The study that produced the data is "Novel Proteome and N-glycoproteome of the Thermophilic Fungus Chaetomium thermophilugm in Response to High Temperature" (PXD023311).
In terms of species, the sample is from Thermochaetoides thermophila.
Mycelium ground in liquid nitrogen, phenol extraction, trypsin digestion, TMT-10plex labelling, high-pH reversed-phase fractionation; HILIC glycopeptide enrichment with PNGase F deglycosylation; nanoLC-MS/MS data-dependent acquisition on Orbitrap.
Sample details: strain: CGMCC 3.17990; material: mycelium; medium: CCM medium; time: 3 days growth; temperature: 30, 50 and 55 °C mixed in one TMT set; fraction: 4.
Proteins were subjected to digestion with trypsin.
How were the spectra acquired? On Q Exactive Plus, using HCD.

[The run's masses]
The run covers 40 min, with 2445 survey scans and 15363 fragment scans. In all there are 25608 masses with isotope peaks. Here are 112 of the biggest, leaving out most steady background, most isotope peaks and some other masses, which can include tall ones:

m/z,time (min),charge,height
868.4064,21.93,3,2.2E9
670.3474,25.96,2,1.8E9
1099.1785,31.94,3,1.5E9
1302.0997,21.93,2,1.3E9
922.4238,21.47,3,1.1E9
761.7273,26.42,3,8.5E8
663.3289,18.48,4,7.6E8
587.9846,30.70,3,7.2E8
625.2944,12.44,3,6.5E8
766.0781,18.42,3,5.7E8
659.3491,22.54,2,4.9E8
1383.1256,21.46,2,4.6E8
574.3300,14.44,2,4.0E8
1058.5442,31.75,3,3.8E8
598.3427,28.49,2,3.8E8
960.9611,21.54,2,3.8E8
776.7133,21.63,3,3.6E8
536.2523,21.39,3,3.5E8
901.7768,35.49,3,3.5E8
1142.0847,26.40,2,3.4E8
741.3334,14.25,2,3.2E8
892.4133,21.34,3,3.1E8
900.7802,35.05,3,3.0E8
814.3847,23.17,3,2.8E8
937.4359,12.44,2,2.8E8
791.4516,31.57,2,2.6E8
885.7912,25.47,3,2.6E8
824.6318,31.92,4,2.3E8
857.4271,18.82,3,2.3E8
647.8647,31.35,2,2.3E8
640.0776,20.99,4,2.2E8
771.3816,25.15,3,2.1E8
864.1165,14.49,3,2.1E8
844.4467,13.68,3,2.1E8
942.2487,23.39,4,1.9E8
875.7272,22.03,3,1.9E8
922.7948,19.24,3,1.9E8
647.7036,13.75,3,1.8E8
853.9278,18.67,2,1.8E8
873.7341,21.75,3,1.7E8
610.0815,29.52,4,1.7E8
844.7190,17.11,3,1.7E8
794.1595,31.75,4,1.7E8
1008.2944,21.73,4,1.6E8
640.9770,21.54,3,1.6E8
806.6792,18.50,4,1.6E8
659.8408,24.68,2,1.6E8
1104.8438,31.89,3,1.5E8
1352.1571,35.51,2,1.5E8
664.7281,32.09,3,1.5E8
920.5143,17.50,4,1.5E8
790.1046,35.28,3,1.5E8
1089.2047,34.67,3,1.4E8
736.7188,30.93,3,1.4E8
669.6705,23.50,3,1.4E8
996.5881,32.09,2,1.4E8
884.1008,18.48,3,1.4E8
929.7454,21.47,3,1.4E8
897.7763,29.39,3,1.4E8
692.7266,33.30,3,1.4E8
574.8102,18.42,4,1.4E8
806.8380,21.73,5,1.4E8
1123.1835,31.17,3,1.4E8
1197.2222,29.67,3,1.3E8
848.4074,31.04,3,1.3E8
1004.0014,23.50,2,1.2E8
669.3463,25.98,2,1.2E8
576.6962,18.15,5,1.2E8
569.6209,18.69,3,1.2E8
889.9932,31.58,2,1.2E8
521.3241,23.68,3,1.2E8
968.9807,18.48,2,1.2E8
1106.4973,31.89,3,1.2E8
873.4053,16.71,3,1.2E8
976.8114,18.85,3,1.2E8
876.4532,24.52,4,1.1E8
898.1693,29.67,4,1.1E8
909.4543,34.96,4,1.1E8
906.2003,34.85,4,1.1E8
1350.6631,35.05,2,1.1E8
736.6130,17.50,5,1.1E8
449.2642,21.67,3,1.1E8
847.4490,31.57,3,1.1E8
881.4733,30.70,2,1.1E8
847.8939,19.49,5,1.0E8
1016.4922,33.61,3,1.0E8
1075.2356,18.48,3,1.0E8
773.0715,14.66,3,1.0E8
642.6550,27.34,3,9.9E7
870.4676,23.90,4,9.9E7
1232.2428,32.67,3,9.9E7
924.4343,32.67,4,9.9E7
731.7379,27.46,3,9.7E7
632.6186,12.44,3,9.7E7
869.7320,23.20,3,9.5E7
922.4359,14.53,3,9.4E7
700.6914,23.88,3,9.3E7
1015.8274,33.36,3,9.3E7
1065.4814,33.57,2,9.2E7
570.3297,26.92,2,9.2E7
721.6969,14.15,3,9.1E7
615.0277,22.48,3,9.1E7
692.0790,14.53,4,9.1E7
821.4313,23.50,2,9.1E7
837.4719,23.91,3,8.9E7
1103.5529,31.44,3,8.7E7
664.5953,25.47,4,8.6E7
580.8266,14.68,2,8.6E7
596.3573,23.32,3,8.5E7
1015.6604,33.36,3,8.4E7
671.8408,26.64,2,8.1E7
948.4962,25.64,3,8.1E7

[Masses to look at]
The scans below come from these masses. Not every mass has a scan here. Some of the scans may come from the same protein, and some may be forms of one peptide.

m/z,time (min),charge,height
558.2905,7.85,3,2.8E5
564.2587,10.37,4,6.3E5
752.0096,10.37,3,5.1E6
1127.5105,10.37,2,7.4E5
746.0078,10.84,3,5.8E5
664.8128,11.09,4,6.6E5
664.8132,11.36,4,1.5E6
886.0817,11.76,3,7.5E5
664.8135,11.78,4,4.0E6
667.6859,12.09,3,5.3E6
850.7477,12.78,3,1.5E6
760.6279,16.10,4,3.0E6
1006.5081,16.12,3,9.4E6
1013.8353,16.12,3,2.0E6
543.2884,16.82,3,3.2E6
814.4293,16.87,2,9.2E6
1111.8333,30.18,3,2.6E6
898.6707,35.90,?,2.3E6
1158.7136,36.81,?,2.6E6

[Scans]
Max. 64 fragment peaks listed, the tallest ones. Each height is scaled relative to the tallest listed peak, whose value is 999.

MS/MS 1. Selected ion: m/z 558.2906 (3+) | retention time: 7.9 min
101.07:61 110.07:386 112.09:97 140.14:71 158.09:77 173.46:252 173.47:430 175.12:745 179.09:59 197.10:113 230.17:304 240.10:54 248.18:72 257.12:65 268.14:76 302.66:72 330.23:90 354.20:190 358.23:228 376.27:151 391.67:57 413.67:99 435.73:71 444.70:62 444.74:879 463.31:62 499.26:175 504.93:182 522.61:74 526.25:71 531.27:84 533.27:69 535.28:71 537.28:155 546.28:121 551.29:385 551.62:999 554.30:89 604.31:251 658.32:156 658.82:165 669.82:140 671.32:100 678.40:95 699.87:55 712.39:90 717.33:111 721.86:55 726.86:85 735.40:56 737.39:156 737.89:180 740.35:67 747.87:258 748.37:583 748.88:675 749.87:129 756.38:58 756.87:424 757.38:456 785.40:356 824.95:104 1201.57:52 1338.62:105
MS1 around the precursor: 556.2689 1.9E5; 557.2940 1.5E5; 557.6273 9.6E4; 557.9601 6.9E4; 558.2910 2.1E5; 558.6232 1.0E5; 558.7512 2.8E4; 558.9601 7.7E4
Potential peptides: {"[TMT6plex]-QPSQDQRPTSSGR": "90%"}
Fragment ions: 101.07 immonium Q, 112.09 immonium R-NH3, 158.09 y1-NH3, 175.12 y1, 230.17 intact tag, 302.66 y6++, 330.23 a1, 358.23 b1, 435.73 y8-H2O++, 444.74 y8++, 535.28 b7++, 604.31 y6, 658.32 y12++, 658.82 y12++ isotope, 749.87 b12++, 785.40 b5, 1201.57 y11-NH3

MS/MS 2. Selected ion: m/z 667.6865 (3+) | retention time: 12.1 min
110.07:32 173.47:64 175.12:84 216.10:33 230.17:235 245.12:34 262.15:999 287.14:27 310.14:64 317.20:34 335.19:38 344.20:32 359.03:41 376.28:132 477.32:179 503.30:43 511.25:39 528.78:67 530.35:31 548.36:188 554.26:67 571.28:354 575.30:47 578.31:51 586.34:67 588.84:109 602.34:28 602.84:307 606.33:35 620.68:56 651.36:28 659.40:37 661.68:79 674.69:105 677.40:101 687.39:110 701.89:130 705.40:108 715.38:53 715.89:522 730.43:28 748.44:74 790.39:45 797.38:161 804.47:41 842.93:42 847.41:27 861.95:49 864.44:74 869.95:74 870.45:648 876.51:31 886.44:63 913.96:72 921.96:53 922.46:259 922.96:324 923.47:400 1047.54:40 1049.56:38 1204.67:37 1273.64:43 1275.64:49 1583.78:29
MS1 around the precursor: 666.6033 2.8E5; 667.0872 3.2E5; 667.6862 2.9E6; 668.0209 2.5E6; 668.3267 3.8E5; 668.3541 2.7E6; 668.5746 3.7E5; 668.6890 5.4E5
Potential peptides: {"[TMT6plex]-SSGNSQGK[TMT6plex]PEPPDSR": "99%"}
Fragment ions: 175.12 y1, 216.10 internal SQ, 230.17 intact tag, 245.12 y2-NH3, 262.15 y2, 310.14 internal PPD, 317.20 b1, 554.26 y5-NH3, 571.28 y5, 575.30 b4, 602.84 b8++, 606.33 y9++, 651.36 b9++, 661.68 prec-H2O+++, 715.89 b10++, 790.39 b6, 797.38 y7, 842.93 y14++, 847.41 b7, 861.95 b13-NH3++, 870.45 b13++, 1204.67 b8

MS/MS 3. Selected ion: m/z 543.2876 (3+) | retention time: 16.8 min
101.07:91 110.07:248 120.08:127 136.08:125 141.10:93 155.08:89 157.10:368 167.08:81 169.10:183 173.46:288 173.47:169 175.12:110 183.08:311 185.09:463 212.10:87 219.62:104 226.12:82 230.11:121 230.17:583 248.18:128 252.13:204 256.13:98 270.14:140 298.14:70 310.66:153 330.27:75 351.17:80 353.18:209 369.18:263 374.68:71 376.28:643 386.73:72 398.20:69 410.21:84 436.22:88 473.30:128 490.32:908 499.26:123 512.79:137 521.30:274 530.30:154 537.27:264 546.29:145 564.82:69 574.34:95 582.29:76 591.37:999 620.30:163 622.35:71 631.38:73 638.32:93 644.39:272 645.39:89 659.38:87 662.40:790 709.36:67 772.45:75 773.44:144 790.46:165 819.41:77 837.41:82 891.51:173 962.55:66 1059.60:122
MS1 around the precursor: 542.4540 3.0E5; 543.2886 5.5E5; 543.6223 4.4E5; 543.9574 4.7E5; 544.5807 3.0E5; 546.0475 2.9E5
Potential peptides: {"[Acetyl]-SAPSPSPATQATNK[TMT6plex]": "99%"}
Fragment ions: 101.07 immonium Q, 141.10 internal AP-CO, 157.10 internal PS-CO, 167.08 internal PS-H2O, 169.10 internal AP, 183.08 b2-H2O, 185.09 internal PS, 212.10 internal TQ-H2O, 230.11 internal TQ, 230.17 intact tag, 256.13 internal APS, 270.14 a3, 298.14 b3, 353.18 internal APSP, 369.18 internal PSPS, 376.28 y1, 386.73 y5-H2O++, 398.20 internal PATQ, 473.30 y2-NH3, 490.32 y2, 521.30 y8-H2O++, 530.30 y8++, 537.27 internal PSPSPA, 564.82 y9-H2O++, 574.34 y3-NH3, 582.29 internal PSPATQ, 591.37 y3, 622.35 y10++, 644.39 y4-H2O, 662.40 y4, 772.45 y5-H2O, 773.44 y5-NH3, 790.46 y5, 891.51 y6, 962.55 y7, 1059.60 y8

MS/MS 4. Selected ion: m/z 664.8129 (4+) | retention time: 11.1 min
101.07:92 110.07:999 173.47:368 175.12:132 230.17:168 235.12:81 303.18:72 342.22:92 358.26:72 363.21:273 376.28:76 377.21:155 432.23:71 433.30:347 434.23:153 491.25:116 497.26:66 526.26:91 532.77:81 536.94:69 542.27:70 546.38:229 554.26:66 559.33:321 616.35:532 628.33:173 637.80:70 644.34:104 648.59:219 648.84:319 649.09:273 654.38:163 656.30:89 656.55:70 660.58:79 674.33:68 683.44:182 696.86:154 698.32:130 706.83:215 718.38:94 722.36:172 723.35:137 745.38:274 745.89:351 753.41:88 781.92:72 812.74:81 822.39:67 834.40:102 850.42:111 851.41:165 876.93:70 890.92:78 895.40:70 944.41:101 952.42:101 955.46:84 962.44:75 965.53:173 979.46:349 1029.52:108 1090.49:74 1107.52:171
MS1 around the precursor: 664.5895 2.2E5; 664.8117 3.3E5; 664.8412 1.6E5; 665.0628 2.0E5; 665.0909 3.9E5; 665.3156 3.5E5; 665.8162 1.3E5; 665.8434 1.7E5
Potential peptides: {"[TMT6plex]-ITDGHNNTQSDHQQQ[Deamidated]YQQQR": "50%", "[TMT6plex]-ITDGHNNTQSDHQQQYQQ[Deamidated]QR": "25%", "[TMT6plex]-ITDGHNNTQSDHQQ[Deamidated]QYQQQR": "10%", "[TMT6plex]-ITDGHNNTQSDHQQQYQ[Deamidated]QQR": "5%"}
Localization is not certain.
Fragment ions (best match): 101.07 immonium Q, 110.07 immonium H, 175.12 y1, 230.17 intact tag, 303.18 y2, 377.21 b5++, 434.23 b6++, 491.25 b7++, 532.77 b8-H2O++, 542.27 y4-NH3, 554.26 y8++, 559.33 b3, 616.35 b4, 698.32 b11-NH3++, 706.83 b11++, 722.36 y5, 753.41 b5, 850.42 b6-NH3, 851.41 y6, 895.40 y14++, 952.42 y15++, 962.44 y7-NH3, 979.46 y7, 1090.49 y8-NH3, 1107.52 y8

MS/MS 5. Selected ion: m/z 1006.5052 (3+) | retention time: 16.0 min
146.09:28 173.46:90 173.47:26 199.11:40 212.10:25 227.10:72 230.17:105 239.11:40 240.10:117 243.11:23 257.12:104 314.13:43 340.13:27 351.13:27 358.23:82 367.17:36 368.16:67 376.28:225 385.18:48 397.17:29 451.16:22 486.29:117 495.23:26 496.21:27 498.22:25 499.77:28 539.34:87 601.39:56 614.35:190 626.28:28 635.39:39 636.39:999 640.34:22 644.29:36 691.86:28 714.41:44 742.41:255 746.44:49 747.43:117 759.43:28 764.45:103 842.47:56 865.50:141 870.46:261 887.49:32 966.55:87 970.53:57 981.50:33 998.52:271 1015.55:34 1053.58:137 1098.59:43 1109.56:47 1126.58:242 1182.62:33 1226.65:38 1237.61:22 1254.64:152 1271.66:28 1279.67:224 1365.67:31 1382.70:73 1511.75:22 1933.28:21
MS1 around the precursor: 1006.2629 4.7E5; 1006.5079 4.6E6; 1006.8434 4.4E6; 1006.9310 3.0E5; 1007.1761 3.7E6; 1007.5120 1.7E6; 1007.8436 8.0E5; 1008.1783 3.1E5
Potential peptides: {"[TMT6plex]-QQQQQQQQQQNNPESTTQPYK[TMT6plex]": "99%"}
Fragment ions: 199.11 internal PE-CO, 212.10 internal NP, 227.10 internal PE, 230.17 intact tag, 243.11 internal QN, 257.12 internal QQ, 314.13 internal PES, 358.23 b1, 376.28 y1, 385.18 internal QQQ, 486.29 b2, 539.34 y2, 614.35 b3, 636.39 y3, 640.34 y9++, 644.29 internal PESTTQ, 714.41 a4, 742.41 b4, 746.44 y4-H2O, 747.43 y4-NH3, 764.45 y4, 842.47 a5, 865.50 y5, 870.46 b5, 966.55 y6, 970.53 a6, 981.50 b6-NH3, 998.52 b6, 1053.58 y7, 1098.59 a7, 1109.56 b7-NH3, 1126.58 b7, 1182.62 y8, 1226.65 a8, 1237.61 b8-NH3, 1254.64 b8, 1279.67 y9, 1365.67 b9-NH3, 1382.70 b9

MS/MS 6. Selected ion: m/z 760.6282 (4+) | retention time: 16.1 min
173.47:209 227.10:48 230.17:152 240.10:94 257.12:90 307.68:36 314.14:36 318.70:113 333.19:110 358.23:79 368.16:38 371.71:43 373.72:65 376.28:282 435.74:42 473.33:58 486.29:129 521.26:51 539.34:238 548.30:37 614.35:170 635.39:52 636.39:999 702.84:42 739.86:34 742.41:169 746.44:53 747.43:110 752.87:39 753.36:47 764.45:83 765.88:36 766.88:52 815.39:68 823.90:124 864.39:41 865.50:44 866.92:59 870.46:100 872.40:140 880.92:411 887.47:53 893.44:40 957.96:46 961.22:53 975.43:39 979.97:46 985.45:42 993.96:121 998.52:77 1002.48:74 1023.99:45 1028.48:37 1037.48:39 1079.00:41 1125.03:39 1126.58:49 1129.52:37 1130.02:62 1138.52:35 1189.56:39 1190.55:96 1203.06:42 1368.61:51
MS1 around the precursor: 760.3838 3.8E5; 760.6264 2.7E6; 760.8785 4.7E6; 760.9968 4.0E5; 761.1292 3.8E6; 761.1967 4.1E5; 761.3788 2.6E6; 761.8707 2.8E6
Relative to scan 5, this peptide measures about 21.99 Da heavier. The peaks in common include that scan's b5, b6, b7, y1, y2, y3, y4 and y5.
Potential peptides: {"[TMT6plex]-QQQQQQQQQQNNPESTTQPYK[TMT6plex] with a sodium ion in place of a proton (+21.982 Da) (unlocalised)": "90%"}
Fragment ions: 230.17 intact tag, 257.12 internal QQ, 318.70 y3++, 358.23 b1, 376.28 y1, 486.29 b2, 539.34 y2, 614.35 b3, 636.39 y3, 742.41 b4, 746.44 y4-H2O, 764.45 y4, 865.50 y5, 870.46 b5, 893.44 y13++, 998.52 b6, 1126.58 b7

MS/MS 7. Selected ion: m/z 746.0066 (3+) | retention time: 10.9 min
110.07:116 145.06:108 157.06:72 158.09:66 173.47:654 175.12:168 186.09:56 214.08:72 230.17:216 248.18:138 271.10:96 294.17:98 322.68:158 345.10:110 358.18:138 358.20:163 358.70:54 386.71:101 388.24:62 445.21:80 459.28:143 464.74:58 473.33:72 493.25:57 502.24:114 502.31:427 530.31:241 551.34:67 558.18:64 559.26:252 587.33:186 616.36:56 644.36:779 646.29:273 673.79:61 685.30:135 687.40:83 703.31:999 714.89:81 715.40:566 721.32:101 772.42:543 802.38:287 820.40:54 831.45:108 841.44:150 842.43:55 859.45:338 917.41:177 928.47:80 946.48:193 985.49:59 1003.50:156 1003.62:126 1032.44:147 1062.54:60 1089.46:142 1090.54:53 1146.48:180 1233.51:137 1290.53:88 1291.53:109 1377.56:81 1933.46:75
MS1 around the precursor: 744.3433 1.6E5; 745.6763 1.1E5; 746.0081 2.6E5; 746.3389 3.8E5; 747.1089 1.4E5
Potential peptides: no confident match

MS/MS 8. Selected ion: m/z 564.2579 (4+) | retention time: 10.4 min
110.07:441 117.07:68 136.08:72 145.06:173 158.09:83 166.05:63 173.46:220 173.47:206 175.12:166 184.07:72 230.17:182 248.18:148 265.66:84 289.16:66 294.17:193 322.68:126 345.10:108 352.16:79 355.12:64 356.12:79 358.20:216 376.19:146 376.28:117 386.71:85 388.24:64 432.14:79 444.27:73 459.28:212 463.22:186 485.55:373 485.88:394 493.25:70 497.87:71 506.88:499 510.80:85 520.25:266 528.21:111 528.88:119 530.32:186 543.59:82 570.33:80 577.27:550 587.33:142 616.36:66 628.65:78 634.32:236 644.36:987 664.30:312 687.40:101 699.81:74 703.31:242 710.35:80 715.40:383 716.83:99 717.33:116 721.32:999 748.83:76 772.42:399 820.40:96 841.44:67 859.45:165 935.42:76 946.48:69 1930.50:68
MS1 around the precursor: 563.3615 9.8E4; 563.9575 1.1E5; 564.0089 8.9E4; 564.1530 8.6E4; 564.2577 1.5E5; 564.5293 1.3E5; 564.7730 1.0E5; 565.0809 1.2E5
Potential peptides: {"[TMT6plex]-GTAAGGAGSSGSGGDDVGSGGSSGGR": "99%"}
Fragment ions: 117.07 internal GS-CO, 145.06 internal GS, 158.09 y1-NH3, 175.12 y1, 230.17 intact tag, 289.16 y3, 345.10 internal GGDD, 352.16 y9-H2O++, 376.19 y4, 388.24 b2, 459.28 b3, 463.22 y5, 520.25 y6, 530.32 b4, 577.27 y7, 587.33 b5, 616.36 a6, 644.36 b6, 664.30 y8, 687.40 a7, 703.31 y9-H2O, 715.40 b7, 721.32 y9, 772.42 b8, 820.40 y10, 841.44 b9-H2O, 859.45 b9, 935.42 y11, 946.48 b10

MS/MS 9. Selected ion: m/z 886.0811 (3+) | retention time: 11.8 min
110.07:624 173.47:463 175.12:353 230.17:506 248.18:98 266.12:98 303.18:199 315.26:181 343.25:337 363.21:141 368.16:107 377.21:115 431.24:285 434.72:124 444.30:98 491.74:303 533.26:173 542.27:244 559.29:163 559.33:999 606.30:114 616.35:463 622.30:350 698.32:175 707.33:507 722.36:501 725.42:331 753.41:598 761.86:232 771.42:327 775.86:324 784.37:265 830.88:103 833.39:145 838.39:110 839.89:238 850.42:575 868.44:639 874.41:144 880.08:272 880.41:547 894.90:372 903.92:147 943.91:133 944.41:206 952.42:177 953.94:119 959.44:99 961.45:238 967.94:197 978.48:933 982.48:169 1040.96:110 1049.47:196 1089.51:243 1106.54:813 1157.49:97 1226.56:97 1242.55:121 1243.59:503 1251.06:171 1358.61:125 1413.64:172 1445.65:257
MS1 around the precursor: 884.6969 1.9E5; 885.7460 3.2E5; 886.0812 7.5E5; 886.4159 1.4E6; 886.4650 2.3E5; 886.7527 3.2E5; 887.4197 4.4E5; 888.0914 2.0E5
Potential peptides: {"[TMT6plex]-ITDGHN[Deamidated]NTQSDHQQQYQQQR": "99%"}
Fragment ions: 110.07 immonium H, 175.12 y1, 230.17 intact tag, 266.12 internal HQ, 303.18 y2, 315.26 a1, 343.25 b1, 377.21 b5++, 431.24 y3, 434.72 b6++, 444.30 b2, 491.74 b7++, 533.26 b8-H2O++, 542.27 b8++, 559.29 y4, 559.33 b3, 606.30 b9++, 616.35 b4, 622.30 y9++, 698.32 b11-H2O++, 707.33 b11++, 722.36 y5, 725.42 a5, 753.41 b5, 775.86 b12++, 830.88 b13-H2O++, 833.39 y6-NH3, 839.89 b13++, 850.42 y6, 868.44 b6, 880.08 prec-H2O+++, 880.41 prec-NH3+++, 894.90 y14++, 903.92 b14++, 943.91 y15-NH3++, 944.41 y15-NH3++ isotope, 952.42 y15++, 959.44 b15-NH3++, 961.45 y7-NH3, 967.94 b15++, 978.48 y7, 982.48 b7, 1040.96 b16-NH3++, 1049.47 b16++, 1089.51 y8-NH3, 1106.54 y8, 1157.49 y19++, 1226.56 y9-NH3, 1243.59 y9, 1358.61 y10, 1413.64 b11, 1445.65 y11

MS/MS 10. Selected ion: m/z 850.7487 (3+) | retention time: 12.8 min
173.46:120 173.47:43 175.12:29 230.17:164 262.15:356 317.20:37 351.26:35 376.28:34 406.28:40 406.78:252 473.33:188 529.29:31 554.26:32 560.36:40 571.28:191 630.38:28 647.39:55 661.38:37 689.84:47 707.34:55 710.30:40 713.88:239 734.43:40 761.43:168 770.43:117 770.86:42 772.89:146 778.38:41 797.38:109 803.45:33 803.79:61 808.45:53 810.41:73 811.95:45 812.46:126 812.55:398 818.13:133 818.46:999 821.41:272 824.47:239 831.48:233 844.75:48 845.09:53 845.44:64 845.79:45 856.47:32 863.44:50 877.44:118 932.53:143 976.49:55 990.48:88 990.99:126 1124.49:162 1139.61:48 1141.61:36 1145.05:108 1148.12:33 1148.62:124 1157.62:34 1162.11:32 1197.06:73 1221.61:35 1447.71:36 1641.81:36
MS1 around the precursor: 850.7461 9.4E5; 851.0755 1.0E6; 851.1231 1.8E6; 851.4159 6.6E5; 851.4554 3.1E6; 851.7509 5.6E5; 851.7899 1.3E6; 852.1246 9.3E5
Relative to scan 2, the neutral mass is about 549.19 Da heavier. Recurring here: scan 2's b1, y1, y2, y5 and y7. Moved by the same mass, divided by the ion's charge: scan 2's b4 to 1124.49 (b10 here), b8++ to 877.44 (b14++ here), b10++ to 990.48 (b16++ here), b13++ to 1145.05 (b19++ here).
Potential peptides: {"[TMT6plex]-SSSSEASSGN[Deamidated]SQGK[TMT6plex]PEPPDSR": "90%"}
Fragment ions: 175.12 y1, 230.17 intact tag, 262.15 y2, 317.20 b1, 554.26 y5-NH3, 571.28 y5, 630.38 internal SQGK[TMT6plex], 707.34 b5, 713.88 y11++, 778.38 b6, 797.38 y7, 844.75 prec-H2O+++, 877.44 b14++, 990.48 b16++, 990.99 b16++ isotope, 1124.49 b10, 1145.05 b19++

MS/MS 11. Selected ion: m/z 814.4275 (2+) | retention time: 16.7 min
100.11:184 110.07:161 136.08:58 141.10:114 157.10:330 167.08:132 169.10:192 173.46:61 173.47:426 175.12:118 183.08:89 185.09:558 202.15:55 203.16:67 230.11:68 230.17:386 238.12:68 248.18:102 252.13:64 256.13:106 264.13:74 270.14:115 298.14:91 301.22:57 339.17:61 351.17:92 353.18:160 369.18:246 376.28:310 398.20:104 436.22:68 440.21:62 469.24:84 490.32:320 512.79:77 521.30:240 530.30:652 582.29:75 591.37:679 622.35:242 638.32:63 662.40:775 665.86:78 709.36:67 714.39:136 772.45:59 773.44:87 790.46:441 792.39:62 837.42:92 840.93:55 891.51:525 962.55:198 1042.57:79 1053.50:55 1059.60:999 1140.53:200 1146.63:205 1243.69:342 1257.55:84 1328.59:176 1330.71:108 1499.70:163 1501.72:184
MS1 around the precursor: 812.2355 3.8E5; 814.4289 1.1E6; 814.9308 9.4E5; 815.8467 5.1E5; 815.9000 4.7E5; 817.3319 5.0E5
Same neutral mass as scan 3, at another charge and at about the same time. Shared peaks include that scan's y3, y4, y5, y6, y7, y8, y8++ and y10++.
Potential peptides: {"[Acetyl]-SAPSPSPATQATNK[TMT6plex]": "99%"}
Fragment ions: 141.10 internal AP-CO, 157.10 internal PS-CO, 167.08 internal PS-H2O, 169.10 internal AP, 183.08 b2-H2O, 185.09 internal PS, 230.11 internal TQ, 230.17 intact tag, 238.12 internal APS-H2O, 256.13 internal APS, 270.14 a3, 298.14 b3, 353.18 internal APSP, 369.18 internal PSPS, 376.28 y1, 398.20 internal PATQ, 469.24 internal PATQA, 490.32 y2, 521.30 y8-H2O++, 530.30 y8++, 582.29 internal PSPATQ, 591.37 y3, 622.35 y10++, 662.40 y4, 665.86 y11++, 714.39 y12++, 772.45 y5-H2O, 773.44 y5-NH3, 790.46 y5, 891.51 y6, 962.55 y7, 1042.57 y8-NH3, 1059.60 y8, 1146.63 y9, 1243.69 y10, 1330.71 y11

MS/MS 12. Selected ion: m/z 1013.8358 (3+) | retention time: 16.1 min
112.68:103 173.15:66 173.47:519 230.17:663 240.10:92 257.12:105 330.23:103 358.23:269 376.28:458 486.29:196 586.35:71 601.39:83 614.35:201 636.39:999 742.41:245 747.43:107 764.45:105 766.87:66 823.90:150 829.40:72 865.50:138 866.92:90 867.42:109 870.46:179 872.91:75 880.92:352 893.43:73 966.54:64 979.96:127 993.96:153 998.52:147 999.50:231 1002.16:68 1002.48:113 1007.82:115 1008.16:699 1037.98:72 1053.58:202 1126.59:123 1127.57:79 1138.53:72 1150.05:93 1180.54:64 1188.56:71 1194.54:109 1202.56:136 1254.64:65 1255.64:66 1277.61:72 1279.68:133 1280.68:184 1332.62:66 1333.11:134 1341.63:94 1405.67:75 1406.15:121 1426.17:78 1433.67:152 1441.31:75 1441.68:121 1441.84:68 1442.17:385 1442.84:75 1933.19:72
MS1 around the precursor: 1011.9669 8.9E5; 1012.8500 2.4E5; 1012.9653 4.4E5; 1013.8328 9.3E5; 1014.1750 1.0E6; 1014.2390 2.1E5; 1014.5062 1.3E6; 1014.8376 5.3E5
The same neutral mass as scan 6, in a different charge state and at about the same time. The peaks in common include that scan's b5, b6, b7, y1, y3, y4, y5 and y13++.
Potential peptides: {"[TMT6plex]-QQQQQQQQQQNNPESTTQPYK[TMT6plex], carrying a sodium ion in place of a proton (+21.982 Da) at an undetermined site": "90%"}
Fragment ions: 230.17 intact tag, 257.12 internal QQ, 330.23 a1, 358.23 b1, 376.28 y1, 486.29 b2, 586.35 a3, 614.35 b3, 636.39 y3, 742.41 b4, 747.43 y4-NH3, 764.45 y4, 829.40 y12++, 865.50 y5, 870.46 b5, 893.43 y13++, 966.54 y6, 998.52 b6, 1008.16 prec-NH3+++, 1053.58 y7, 1126.59 b7, 1254.64 b8, 1255.64 b8 isotope, 1277.61 y19++, 1332.62 y20-H2O++, 1333.11 y20-NH3++, 1341.63 y20++

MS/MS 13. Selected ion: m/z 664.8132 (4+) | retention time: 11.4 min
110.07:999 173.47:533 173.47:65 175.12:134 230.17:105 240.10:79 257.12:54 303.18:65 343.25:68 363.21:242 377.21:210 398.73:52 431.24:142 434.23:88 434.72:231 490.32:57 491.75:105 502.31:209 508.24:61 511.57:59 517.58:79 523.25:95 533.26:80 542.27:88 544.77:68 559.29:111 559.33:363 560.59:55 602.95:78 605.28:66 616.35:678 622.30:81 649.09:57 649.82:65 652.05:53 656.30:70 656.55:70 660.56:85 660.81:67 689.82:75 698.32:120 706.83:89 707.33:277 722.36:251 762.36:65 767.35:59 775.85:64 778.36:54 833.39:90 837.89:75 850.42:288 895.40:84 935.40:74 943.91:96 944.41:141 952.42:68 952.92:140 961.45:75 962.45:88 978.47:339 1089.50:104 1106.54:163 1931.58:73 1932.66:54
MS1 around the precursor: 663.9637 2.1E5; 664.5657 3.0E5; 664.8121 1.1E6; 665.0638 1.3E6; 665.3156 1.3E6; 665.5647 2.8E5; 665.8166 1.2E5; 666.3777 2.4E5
The same neutral mass as scan 9, at another charge and at about the same time. A modification may sit on another residue here, which would move the fragments between the two sites. The peaks in common include scan 9's y3, y4, y5, y6, y7, y8, y9++ and y15++.
Potential peptides: {"[TMT6plex]-ITDGHNN[Deamidated]TQSDHQQQYQQQR": "75%", "[TMT6plex]-ITDGHN[Deamidated]NTQSDHQQQYQQQR": "25%"}
Localization is not certain.
Fragment ions (best match): 110.07 immonium H, 175.12 y1, 230.17 intact tag, 257.12 internal QQ, 303.18 y2, 343.25 b1, 377.21 b5++, 431.24 y3, 434.23 b6++, 491.75 b7++, 517.58 b12+++, 533.26 b8-H2O++, 542.27 b8++, 559.29 y4, 559.33 b3, 602.95 b14+++, 616.35 b4, 622.30 y9++, 649.82 b10++, 660.56 prec-NH3++++, 660.81 prec-NH3++++ isotope, 698.32 b11-H2O++, 707.33 b11++, 722.36 y5, 767.35 b12-NH3++, 775.85 b12++, 778.36 y12-H2O++, 833.39 y6-NH3, 837.89 y13++, 850.42 y6, 895.40 y14++, 943.91 y15-NH3++, 944.41 y15-NH3++ isotope, 952.42 y15++, 952.92 y15++ isotope, 961.45 y7-NH3, 962.45 y7-NH3 isotope, 978.47 y7, 1089.50 y8-NH3, 1106.54 y8

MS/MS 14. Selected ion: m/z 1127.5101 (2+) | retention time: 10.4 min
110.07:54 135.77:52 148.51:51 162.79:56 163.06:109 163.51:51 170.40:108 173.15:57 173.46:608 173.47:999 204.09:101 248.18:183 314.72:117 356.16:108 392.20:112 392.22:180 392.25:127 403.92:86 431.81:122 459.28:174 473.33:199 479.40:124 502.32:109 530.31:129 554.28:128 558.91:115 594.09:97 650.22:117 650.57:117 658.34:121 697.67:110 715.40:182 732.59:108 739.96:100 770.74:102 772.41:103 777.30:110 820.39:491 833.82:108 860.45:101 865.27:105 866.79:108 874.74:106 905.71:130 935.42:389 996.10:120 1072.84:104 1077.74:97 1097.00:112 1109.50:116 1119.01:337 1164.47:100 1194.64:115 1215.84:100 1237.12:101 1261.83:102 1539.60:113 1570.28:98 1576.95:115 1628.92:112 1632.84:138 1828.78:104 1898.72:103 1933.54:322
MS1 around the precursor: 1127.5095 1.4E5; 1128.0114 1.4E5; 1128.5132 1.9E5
The same neutral mass as scan 8, at another charge and at about the same time. Shared peaks include that scan's b3, b4, b7, b8, y10 and y11.
Potential peptides: {"[TMT6plex]-GTAAGGAGSSGSGGDDVGSGGSSGGR": "90%"}
Fragment ions: 459.28 b3, 502.32 a4, 530.31 b4, 715.40 b7, 772.41 b8, 820.39 y10, 935.42 y11, 1119.01 prec-NH3++, 1164.47 y14

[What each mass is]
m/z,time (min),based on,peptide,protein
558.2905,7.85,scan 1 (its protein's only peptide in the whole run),[TMT6plex]-QPSQDQRPTSSGR,C2H2-type domain-containing protein (G0S5X5) (rests on one peptide)
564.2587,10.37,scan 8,[TMT6plex]-GTAAGGAGSSGSGGDDVGSGGSSGGR,PIM1
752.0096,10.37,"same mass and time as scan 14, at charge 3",[TMT6plex]-GTAAGGAGSSGSGGDDVGSGGSSGGR,PIM1
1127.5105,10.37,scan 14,[TMT6plex]-GTAAGGAGSSGSGGDDVGSGGSSGGR,PIM1
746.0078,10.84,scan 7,unassigned,-
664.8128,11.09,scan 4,[TMT6plex]-ITDGHNNTQSDHQQQ[Deamidated]YQQQR (site uncertain),F-box domain-containing protein (G0RYH8)
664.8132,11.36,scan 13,[TMT6plex]-ITDGHNN[Deamidated]TQSDHQQQYQQQR (site uncertain),F-box domain-containing protein (G0RYH8)
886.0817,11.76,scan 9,[TMT6plex]-ITDGHN[Deamidated]NTQSDHQQQYQQQR,F-box domain-containing protein (G0RYH8)
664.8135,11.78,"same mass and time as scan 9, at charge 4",[TMT6plex]-ITDGHN[Deamidated]NTQSDHQQQYQQQR,F-box domain-containing protein (G0RYH8)
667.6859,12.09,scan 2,[TMT6plex]-SSGNSQGK[TMT6plex]PEPPDSR,PIM1
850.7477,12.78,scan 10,[TMT6plex]-SSSSEASSGN[Deamidated]SQGK[TMT6plex]PEPPDSR,PIM1
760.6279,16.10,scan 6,[TMT6plex]-QQQQQQQQQQNNPESTTQPYK[TMT6plex] + a sodium ion in place of a proton (+21.982 Da) (site open),F-box domain-containing protein (G0RYH8)
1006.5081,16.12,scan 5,[TMT6plex]-QQQQQQQQQQNNPESTTQPYK[TMT6plex],F-box domain-containing protein (G0RYH8)
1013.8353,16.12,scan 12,"[TMT6plex]-QQQQQQQQQQNNPESTTQPYK[TMT6plex] plus a sodium ion in place of a proton (+21.982 Da), site not determined",F-box domain-containing protein (G0RYH8)
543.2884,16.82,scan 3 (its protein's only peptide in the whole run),[Acetyl]-SAPSPSPATQATNK[TMT6plex],Cystathionine beta-lyase (G0S655) (rests on one peptide)
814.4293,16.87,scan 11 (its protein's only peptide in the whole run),[Acetyl]-SAPSPSPATQATNK[TMT6plex],Cystathionine beta-lyase (G0S655) (rests on one peptide)
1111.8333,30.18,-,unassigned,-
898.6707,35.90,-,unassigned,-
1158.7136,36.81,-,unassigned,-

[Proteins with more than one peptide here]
- Scans 2, 8, 10 and 14: 3 peptides of Lon protease homolog, mitochondrial (PIM1, G0S8D7, Chaetomium thermophilum). These scans cover residues 115-161 of its 1143 residues.
- Scans 4, 5, 6, 9, 12 and 13: 2 peptides of F-box domain-containing protein (CTHT_0006740, G0RYH8, Chaetomium thermophilum). These scans cover residues 88-128 of its 687 residues.